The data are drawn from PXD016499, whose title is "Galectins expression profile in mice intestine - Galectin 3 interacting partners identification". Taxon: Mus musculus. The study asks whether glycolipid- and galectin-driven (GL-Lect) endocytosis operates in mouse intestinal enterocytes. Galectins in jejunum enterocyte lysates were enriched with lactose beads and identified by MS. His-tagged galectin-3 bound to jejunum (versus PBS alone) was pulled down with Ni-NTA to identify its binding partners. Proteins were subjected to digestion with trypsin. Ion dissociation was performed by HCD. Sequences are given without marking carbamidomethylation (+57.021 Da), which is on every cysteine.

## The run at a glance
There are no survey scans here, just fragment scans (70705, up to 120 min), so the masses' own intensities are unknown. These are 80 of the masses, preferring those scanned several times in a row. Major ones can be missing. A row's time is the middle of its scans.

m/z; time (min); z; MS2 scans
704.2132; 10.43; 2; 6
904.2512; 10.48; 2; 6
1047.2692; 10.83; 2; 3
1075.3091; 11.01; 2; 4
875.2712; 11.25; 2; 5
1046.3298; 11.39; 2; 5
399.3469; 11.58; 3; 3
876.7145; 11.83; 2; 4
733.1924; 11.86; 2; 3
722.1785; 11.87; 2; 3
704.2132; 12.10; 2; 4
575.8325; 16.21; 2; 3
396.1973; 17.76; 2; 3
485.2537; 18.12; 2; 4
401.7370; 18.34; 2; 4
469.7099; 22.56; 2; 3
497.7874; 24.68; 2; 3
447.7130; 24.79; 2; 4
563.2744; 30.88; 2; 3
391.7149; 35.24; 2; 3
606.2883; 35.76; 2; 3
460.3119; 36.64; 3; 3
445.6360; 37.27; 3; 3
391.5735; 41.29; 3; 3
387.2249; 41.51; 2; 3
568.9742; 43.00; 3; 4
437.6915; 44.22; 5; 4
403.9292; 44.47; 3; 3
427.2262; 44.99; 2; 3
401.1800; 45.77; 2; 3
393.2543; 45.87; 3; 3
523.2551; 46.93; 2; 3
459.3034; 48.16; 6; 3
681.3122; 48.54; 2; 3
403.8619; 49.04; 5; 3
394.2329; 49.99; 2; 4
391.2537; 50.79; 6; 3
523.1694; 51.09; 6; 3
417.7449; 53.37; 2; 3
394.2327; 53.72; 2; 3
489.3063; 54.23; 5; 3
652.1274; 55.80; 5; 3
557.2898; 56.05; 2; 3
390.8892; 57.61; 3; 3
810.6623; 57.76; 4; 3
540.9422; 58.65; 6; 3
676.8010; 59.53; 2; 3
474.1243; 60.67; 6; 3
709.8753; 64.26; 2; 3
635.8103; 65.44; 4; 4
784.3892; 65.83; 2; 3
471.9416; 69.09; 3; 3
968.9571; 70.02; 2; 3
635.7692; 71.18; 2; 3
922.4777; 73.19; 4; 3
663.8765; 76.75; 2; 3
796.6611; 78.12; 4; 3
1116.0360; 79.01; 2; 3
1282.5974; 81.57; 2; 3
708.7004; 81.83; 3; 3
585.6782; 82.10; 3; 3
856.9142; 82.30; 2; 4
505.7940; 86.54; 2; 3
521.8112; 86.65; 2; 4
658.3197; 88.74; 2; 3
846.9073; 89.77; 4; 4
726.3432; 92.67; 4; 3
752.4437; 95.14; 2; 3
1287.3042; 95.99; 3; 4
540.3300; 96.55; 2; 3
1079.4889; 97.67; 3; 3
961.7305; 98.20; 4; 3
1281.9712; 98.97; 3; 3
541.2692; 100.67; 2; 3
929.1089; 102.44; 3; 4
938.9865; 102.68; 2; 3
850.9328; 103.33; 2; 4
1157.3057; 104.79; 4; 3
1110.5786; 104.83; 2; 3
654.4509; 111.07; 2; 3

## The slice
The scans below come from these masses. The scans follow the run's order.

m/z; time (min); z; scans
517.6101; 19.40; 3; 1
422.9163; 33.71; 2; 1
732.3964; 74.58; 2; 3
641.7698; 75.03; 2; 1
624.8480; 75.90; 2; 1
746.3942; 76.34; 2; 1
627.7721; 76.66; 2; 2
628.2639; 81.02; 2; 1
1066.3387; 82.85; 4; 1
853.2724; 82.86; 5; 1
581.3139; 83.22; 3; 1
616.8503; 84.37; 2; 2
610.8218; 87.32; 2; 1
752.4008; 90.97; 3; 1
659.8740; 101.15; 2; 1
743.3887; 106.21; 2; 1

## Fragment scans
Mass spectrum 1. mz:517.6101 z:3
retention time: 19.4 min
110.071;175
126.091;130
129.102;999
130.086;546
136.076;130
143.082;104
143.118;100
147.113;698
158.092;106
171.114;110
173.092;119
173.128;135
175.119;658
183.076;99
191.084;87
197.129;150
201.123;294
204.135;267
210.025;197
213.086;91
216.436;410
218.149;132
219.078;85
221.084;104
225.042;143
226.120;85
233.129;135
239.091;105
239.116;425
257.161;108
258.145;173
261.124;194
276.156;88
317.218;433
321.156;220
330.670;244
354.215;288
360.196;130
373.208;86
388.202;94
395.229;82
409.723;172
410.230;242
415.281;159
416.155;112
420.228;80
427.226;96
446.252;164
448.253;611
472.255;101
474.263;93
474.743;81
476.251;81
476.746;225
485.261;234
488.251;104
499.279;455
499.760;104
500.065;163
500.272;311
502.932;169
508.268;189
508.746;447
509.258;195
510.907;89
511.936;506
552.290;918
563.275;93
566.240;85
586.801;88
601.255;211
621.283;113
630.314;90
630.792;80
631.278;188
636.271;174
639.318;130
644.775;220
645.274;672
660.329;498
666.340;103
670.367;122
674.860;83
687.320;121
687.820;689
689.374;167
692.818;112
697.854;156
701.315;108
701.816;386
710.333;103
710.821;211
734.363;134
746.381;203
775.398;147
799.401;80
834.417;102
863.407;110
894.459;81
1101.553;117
Identified fragments:
175.12 y1
448.25 y4
563.28 y5
660.33 y6
330.67 y6^2
1101.55 y11
697.85 y13^2
446.25 b8^2
552.29 b10^2
639.32 b12^2
158.09 y1-NH3
257.16 y2-NH3
799.40 y8-NH3
276.16 b2-H2O
775.40 b7-NH3
388.20 b7-NH3^2
586.80 b11-H2O^2
630.31 b12-H2O^2
511.94 p-NH3^3
258.15 TGV internal
110.07 imm H
Peptide call: RHRPSTGVPDSSVR - 99%

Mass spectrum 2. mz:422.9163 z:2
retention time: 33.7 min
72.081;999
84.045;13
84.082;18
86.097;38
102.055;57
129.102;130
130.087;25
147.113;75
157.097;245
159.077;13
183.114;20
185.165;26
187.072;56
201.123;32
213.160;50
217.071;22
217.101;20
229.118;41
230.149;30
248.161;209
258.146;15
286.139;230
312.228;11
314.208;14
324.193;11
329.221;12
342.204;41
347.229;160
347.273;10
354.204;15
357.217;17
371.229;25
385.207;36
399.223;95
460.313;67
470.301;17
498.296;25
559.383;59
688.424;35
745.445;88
Identified fragments: no assignments
Peptide call: unassigned

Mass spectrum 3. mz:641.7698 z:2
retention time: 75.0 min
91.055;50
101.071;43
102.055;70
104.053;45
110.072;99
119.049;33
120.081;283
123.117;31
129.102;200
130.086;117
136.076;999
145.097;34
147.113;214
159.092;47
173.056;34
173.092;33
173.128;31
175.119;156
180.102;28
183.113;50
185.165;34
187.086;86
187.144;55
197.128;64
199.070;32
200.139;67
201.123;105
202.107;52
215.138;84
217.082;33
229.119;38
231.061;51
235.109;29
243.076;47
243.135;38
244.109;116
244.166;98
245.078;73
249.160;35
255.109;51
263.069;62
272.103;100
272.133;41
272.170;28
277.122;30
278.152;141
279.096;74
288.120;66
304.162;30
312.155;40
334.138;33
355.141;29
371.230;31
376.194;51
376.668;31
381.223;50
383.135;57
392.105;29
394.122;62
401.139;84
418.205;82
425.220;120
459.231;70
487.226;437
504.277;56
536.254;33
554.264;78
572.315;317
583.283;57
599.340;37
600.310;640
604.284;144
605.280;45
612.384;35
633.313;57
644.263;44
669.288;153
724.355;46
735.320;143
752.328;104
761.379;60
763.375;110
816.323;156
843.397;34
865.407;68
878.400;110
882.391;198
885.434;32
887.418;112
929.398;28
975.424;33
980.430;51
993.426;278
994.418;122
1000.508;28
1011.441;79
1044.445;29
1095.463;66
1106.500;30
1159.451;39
Identified fragments:
175.12 y1
304.16 y2
418.21 y3
604.28 y4
735.32 y5
882.39 y6
1011.44 y7
272.10 b2
993.43 y7-H2O
994.42 y7-NH3
383.14 b3-H2O
244.11 a2
102.06 imm E
104.05 imm M
120.08 imm F
159.09 imm W
Peptide call: (+27.99)-GWEFMWNER - 80%

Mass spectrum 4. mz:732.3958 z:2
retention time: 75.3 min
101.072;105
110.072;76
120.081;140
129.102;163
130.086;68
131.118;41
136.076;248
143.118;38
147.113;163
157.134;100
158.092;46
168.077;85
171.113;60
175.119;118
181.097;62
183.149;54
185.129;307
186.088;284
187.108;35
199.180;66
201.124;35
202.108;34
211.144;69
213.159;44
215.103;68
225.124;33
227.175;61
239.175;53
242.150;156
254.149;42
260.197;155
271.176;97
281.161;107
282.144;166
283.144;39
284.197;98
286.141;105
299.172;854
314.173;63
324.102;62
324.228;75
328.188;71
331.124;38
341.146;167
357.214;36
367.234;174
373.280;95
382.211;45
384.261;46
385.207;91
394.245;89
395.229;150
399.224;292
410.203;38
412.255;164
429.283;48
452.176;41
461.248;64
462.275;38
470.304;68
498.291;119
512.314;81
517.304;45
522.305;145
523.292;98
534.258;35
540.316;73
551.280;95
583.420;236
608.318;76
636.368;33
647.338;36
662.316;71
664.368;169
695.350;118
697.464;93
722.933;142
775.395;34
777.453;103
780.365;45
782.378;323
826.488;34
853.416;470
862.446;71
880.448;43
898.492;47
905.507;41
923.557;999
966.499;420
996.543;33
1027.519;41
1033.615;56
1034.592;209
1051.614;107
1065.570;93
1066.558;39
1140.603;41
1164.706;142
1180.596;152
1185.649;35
Identified fragments:
175.12 y1
461.25 y4
608.32 y5
695.35 y6
782.38 y7
853.42 y8
966.50 y9
1065.57 y10
1180.60 y11
185.13 b2
284.20 b3
399.22 b4
498.29 b5
158.09 y1-NH3
157.13 a2
286.14 AVD internal
314.17 VDV internal
328.19 DVI internal
385.21 AVDV internal
101.07 imm Q
120.08 imm F
Peptide call: LAVDVIASSFGQTR - 99%

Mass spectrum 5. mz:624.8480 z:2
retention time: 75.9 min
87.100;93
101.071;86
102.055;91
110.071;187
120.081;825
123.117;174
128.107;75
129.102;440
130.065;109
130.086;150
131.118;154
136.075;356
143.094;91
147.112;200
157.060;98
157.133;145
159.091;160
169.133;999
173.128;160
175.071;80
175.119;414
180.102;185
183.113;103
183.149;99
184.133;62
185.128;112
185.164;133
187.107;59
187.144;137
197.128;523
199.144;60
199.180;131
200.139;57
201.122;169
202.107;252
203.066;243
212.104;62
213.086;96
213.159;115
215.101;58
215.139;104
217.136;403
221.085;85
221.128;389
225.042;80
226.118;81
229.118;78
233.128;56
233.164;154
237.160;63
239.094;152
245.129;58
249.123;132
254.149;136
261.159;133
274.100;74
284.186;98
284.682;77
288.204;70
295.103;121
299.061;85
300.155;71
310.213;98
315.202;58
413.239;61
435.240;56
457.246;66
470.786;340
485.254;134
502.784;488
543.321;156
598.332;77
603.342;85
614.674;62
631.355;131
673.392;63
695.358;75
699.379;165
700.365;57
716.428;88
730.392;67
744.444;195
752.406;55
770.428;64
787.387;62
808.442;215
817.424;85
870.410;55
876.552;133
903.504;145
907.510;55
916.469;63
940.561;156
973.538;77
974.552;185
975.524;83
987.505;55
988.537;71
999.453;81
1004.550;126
Identified fragments:
175.12 y1
435.24 y3
695.36 y5
808.44 y6
907.51 y7
502.78 y8^2
245.13 b2
631.36 y5-CH4SO
744.44 y6-CH4SO
940.56 y8-CH4SO
470.79 y8-CH4SO^2
217.14 a2
Peptide call: LMPVIM(+15.99)IIM(+15.99)R - 90%

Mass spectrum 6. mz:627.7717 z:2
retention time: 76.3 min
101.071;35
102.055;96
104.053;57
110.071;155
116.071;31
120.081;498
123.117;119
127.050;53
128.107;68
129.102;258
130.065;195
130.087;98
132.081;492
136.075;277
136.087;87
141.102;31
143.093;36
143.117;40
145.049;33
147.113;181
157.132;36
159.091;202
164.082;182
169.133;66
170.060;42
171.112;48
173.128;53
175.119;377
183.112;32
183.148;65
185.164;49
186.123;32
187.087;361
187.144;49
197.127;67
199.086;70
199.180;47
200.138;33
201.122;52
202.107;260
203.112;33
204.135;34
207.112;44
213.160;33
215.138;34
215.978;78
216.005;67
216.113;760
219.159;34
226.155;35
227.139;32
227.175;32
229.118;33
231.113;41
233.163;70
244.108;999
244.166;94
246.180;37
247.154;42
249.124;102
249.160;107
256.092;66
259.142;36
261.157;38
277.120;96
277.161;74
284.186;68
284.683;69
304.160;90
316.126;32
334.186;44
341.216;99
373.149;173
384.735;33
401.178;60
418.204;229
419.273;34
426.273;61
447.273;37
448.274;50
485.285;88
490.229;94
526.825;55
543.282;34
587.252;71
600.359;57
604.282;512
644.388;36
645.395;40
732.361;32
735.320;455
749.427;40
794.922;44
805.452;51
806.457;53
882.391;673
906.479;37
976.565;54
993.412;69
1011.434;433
Identified fragments:
175.12 y1
304.16 y2
418.20 y3
604.28 y4
735.32 y5
882.39 y6
1011.43 y7
244.11 b2
373.15 b3
401.18 y3-NH3
587.25 y4-NH3
216.11 a2
249.12 EF-CO internal
277.12 EF internal
316.13 WE internal
102.06 imm E
104.05 imm M
120.08 imm F
159.09 imm W
Peptide call: GWEFMWNER - 99%

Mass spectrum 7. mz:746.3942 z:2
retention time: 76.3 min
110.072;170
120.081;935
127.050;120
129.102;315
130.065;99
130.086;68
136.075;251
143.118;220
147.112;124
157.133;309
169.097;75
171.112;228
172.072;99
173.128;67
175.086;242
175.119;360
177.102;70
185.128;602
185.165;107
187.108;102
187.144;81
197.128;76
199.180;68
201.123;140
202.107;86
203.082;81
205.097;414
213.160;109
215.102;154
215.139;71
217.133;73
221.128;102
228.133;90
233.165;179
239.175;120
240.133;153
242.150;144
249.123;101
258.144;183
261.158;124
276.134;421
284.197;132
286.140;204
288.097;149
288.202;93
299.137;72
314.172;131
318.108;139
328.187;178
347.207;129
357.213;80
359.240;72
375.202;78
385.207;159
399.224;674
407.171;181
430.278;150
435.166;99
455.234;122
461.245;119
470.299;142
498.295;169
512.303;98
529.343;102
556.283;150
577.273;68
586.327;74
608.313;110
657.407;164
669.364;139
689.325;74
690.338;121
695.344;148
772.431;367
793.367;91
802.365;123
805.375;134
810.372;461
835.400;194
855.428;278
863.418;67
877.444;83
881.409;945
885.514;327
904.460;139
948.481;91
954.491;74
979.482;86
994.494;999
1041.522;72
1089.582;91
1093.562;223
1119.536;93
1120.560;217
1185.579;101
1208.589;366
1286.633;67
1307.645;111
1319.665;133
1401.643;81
Relative to scan 4, the neutral mass is about 28.00 Da heavier. Shared peaks include scan 4's b2, b3, b4, b5, y1, y4, y5 and y6. Shifted by that mass: scan 4's y7 to 810.37, y8 to 881.41, y9 to 994.49, y10 to 1093.56, y11 to 1208.59.
Identified fragments:
175.12 y1
461.25 y4
608.31 y5
695.34 y6
810.37 y7
881.41 y8
994.49 y9
1093.56 y10
1208.59 y11
1307.65 y12
185.13 b2
284.20 b3
399.22 b4
498.30 b5
157.13 a2
470.30 a5
286.14 AVD internal
314.17 VDV internal
328.19 DVI internal
385.21 AVDV internal
120.08 imm F
Peptide call: LAVDVIAS(+27.99)SFGQTR - 85%

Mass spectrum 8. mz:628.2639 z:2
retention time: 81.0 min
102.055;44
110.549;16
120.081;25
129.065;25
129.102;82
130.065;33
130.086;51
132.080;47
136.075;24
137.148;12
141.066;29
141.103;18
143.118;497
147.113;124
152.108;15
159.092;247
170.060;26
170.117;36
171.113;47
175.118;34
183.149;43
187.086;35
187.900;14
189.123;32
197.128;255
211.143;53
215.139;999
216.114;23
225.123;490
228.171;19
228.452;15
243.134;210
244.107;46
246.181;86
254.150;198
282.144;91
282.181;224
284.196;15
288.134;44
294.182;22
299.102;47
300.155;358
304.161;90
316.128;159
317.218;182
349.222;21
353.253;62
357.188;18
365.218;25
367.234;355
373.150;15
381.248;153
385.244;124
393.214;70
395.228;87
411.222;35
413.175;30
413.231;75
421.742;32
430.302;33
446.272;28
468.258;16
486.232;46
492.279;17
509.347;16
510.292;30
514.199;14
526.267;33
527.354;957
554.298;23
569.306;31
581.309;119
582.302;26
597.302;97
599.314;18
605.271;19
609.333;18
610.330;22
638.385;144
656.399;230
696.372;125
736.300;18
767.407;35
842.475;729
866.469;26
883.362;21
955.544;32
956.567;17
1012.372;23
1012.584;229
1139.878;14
Identified fragments:
175.12 y1
304.16 y2
605.27 y4
736.30 y5
244.11 b2
373.15 b3
216.11 a2
102.06 imm E
120.08 imm F
159.09 imm W
Peptide call: GWEFMWN(+0.98)ER - 40%

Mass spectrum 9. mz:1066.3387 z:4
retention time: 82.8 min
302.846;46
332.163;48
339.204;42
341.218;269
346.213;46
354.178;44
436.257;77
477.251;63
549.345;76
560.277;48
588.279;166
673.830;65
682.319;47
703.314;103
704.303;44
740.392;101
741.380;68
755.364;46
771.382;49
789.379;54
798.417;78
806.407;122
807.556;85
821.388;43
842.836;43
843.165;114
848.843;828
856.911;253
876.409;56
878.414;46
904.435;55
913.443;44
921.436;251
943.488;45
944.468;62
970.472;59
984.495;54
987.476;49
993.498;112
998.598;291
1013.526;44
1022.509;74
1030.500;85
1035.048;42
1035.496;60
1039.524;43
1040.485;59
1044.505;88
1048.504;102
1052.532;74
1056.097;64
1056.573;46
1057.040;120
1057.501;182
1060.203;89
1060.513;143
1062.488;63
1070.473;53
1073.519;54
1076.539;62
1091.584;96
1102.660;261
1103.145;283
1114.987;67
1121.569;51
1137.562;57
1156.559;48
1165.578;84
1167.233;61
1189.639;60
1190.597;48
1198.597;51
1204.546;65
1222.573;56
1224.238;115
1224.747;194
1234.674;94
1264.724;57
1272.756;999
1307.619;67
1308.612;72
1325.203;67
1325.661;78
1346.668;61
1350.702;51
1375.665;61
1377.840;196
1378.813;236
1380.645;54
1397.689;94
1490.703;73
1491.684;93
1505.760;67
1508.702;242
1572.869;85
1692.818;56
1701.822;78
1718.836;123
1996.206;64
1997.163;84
Identified fragments:
341.22 y3
807.56 y7
1996.21 y18
998.60 y18^2
1224.24 y22^2
1272.76 y23^2
848.84 y23^3
1377.84 y25^2
806.41 b8
921.44 b9
1222.57 b12
1380.65 b14
1508.70 b15
1718.84 b17
789.38 b8-NH3
1204.55 b12-H2O
1490.70 b15-H2O
1491.68 b15-NH3
1701.82 b17-NH3
339.20 QPL internal
354.18 PQQ internal
436.26 QPLP internal
549.35 PPLQI internal
588.28 PFGTGQ internal
1224.75 y22^2+i
Peptide call: LSSSFGNLDPFGTGQPLPPLQIPQQSAQHSIVLPLKKPPK - 90%

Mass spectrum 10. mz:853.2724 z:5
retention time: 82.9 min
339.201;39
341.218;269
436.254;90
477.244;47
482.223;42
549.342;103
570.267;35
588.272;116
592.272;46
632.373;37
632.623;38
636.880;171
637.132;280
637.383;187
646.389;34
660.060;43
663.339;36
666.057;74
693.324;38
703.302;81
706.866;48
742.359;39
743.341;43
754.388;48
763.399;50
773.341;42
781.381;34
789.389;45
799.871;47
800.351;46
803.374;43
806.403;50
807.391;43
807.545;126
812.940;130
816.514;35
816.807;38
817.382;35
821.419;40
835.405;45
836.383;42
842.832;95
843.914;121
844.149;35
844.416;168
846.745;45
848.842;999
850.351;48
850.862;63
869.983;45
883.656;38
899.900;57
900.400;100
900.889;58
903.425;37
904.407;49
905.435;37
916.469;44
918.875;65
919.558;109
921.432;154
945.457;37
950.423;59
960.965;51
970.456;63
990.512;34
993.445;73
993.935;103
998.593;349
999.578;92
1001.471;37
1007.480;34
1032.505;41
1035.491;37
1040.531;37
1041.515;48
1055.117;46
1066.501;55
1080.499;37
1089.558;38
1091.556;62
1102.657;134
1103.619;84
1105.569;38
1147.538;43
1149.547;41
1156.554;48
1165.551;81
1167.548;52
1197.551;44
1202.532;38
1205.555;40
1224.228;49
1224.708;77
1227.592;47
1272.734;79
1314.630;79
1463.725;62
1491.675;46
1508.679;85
Same neutral mass as scan 9, at another charge and at about the same time. Recurring here: scan 9's b9, b15, y3, y7, y18^2, y22^2, y23^2 and y23^3.
Identified fragments:
341.22 y3
807.55 y7
998.59 y18^2
666.06 y18^3
1055.12 y19^2
1224.23 y22^2
1272.73 y23^2
848.84 y23^3
918.88 y25^3
693.32 b7
806.40 b8
921.43 b9
1165.55 b11
1508.68 b15
789.39 b8-NH3
903.43 b9-H2O
904.41 b9-NH3
1001.47 b10-NH3
1147.54 b11-H2O
1205.56 b12-NH3
1491.68 b15-NH3
339.20 QPL internal
436.25 QPLP internal
549.34 PPLQI internal
646.39 PLPPLQ internal
Peptide call: LSSSFGNLDPFGTGQPLPPLQIPQQSAQHSIVLPLKKPPK - 90%

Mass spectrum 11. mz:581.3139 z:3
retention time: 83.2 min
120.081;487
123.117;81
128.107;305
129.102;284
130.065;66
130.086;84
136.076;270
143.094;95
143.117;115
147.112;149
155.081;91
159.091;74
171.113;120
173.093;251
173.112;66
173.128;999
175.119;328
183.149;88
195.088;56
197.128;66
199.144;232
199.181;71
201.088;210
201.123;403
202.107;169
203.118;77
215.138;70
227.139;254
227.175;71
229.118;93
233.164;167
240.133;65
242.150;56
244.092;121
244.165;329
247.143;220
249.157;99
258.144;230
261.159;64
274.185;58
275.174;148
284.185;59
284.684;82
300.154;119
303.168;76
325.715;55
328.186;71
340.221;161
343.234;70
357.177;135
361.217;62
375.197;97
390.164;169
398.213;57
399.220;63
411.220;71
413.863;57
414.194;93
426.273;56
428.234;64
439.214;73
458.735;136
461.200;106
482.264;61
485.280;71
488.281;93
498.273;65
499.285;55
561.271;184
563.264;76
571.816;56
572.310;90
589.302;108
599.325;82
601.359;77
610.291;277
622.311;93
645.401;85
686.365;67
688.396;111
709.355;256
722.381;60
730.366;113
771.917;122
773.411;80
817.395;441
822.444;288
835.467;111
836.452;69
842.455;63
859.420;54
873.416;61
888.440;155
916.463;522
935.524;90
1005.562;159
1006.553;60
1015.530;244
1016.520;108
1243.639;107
Identified fragments:
175.12 y1
274.19 y2
361.22 y3
498.27 y4
599.33 y5
730.37 y6
817.40 y7
916.46 y8
458.74 y8^2
1015.53 y9
1243.64 y11
201.12 b2
258.14 b3
499.29 b5
357.18 y6-NH3^2
240.13 b3-H2O
482.26 b5-NH3
173.13 a2
328.19 DLV internal
414.19 GLQD internal
Peptide call: SLGLQDLVVSMTHSVR - 99%

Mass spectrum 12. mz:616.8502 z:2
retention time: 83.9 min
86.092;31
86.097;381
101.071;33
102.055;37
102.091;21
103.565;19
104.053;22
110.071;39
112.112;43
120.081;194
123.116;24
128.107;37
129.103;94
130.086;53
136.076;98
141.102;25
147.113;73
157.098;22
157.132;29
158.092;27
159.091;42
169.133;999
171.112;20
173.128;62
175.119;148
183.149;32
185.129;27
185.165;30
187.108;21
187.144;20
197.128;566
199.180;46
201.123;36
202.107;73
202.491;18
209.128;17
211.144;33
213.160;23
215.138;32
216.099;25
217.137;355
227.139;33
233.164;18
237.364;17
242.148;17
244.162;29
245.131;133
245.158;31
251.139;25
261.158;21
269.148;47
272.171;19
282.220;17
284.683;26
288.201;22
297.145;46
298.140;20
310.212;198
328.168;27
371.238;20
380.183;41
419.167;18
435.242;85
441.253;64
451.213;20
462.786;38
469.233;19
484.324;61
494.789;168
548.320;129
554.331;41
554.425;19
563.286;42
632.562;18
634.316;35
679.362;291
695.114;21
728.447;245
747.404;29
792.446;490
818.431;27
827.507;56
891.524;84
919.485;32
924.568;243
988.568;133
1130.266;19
Against scan 5, the neutral mass is about 16.00 Da lighter. Recurring here: scan 5's b2, y1 and y3. Moved by the same mass, divided by the ion's charge: scan 5's y5 to 679.36, y6 to 792.45, y7 to 891.52, y8^2 to 494.79.
Identified fragments:
175.12 y1
435.24 y3
548.32 y4
679.36 y5
792.45 y6
891.52 y7
988.57 y8
494.79 y8^2
245.13 b2
441.25 b4
554.33 b5
158.09 y1-NH3
371.24 y3-CH4SO
484.32 y4-CH4SO
728.45 y6-CH4SO
924.57 y8-CH4SO
462.79 y8-CH4SO^2
217.14 a2
310.21 PVI internal
328.17 MPV internal
86.10 imm L/I
104.05 imm M
Peptide call: LMPVIMIIM(+15.99)R - 99%

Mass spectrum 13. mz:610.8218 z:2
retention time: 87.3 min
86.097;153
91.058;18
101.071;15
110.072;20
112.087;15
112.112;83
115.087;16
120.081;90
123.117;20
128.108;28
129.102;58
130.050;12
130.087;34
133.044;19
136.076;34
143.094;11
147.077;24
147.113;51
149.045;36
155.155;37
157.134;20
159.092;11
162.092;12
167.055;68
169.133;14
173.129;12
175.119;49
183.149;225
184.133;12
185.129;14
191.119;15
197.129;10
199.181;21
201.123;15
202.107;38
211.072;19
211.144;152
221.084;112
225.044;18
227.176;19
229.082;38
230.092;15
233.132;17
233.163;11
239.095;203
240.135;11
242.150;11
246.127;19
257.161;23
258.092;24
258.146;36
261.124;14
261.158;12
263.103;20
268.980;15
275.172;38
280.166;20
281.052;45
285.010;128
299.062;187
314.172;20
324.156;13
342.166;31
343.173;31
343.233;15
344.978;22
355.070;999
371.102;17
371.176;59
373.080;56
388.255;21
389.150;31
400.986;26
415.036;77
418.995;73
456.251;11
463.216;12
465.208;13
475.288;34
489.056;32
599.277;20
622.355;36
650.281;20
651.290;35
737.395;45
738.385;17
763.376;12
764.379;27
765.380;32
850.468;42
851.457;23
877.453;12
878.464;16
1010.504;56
Identified fragments:
147.11 y1
275.17 y2
388.26 y3
475.29 y4
622.36 y5
737.40 y6
850.47 y7
1010.50 y8
211.14 b2
371.18 b3
599.28 b5
129.10 y1-H2O
130.09 y1-NH3
257.16 y2-H2O
258.15 y2-NH3
112.11 a1
183.15 a2
389.15 CLD internal
463.22 LDFS internal
86.10 imm L/I
101.07 imm Q
120.08 imm F
133.04 imm C(cam)
Peptide call: (+26.02)-IACLDFSLQK - 85%

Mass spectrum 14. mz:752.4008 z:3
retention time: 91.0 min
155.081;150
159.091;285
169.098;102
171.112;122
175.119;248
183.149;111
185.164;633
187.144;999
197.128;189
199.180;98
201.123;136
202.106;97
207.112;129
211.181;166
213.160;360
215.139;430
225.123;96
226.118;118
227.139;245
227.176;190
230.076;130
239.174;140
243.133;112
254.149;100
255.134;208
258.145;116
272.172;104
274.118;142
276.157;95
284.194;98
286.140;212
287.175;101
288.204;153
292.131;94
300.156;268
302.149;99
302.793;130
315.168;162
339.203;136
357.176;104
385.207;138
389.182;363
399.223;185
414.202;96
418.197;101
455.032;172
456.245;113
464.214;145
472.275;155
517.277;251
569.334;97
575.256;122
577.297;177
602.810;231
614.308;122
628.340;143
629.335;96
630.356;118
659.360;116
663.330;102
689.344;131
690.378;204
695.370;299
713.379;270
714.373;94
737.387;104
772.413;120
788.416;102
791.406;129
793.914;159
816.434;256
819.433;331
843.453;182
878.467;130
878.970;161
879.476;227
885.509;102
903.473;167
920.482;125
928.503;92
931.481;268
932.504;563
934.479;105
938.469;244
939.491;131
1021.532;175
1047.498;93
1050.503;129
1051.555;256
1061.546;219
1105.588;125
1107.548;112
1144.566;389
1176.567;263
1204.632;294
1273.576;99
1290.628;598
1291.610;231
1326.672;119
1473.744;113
Identified fragments:
292.13 y2
389.18 y3
517.28 y4
630.36 y5
816.43 y6
903.47 y7
1107.55 y9
1204.63 y10
602.81 y10^2
659.36 y11^2
885.51 y15^2
243.13 b2
614.31 b5
713.38 b6
1051.56 b9
274.12 y2-H2O
714.37 y12-H2O^2
934.48 y16-NH3^2
225.12 b2-H2O
695.37 b6-H2O
920.48 b8-H2O
215.14 a2
302.15 PGF internal
339.20 PQL internal
357.18 LQD internal
575.26 PGFSW internal
159.09 imm W
Peptide call: ELQDKVPQLPGFSWIKPCL - 99%

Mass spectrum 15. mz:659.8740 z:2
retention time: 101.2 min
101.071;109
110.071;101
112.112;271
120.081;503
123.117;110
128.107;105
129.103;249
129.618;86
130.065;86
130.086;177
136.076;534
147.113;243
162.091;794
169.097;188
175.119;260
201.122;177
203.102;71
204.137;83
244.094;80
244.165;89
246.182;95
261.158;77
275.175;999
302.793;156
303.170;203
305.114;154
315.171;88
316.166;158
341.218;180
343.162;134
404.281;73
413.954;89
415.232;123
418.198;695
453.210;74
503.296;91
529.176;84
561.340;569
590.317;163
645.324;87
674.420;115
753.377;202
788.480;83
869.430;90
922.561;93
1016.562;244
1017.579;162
Identified fragments:
147.11 y1
246.18 y2
561.34 y5
674.42 y6
590.32 y10^2
303.17 b2
418.20 b3
645.32 b5
129.10 y1-H2O
130.09 y1-NH3
112.11 a1
275.18 a2
169.10 PA internal
316.17 PAF internal
341.22 LNI internal
343.16 DLN internal
415.23 PAFV internal
120.08 imm F
136.08 imm Y
Peptide call: (+26.02)-IYDLNIPAFVK - 90%

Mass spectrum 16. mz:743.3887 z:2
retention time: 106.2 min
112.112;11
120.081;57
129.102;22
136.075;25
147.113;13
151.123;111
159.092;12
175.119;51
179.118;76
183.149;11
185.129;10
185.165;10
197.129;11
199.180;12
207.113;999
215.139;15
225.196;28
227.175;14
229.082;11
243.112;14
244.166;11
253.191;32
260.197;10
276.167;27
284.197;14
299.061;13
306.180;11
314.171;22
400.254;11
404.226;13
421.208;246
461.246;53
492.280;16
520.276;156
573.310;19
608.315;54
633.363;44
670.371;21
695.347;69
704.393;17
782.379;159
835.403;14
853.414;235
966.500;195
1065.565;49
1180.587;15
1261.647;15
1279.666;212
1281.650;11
Identified fragments: no assignments
Peptide call: not identified

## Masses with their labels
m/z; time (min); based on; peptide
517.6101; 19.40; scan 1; RHRPSTGVPDSSVR
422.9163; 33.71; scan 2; not assigned
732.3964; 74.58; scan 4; LAVDVIASSFGQTR
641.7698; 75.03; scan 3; (+27.99)-GWEFMWNER (uncertain)
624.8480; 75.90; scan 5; LMPVIM(+15.99)IIM(+15.99)R
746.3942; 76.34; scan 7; LAVDVIAS(+27.99)SFGQTR
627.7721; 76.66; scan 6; GWEFMWNER
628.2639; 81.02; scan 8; GWEFMWN(+0.98)ER (only a guess)
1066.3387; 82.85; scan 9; LSSSFGNLDPFGTGQPLPPLQIPQQSAQHSIVLPLKKPPK
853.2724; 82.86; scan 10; LSSSFGNLDPFGTGQPLPPLQIPQQSAQHSIVLPLKKPPK
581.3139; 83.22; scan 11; SLGLQDLVVSMTHSVR
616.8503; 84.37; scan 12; LMPVIMIIM(+15.99)R
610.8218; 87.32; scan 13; (+26.02)-IACLDFSLQK
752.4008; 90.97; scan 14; ELQDKVPQLPGFSWIKPCL
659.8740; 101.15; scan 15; (+26.02)-IYDLNIPAFVK
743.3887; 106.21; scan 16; not assigned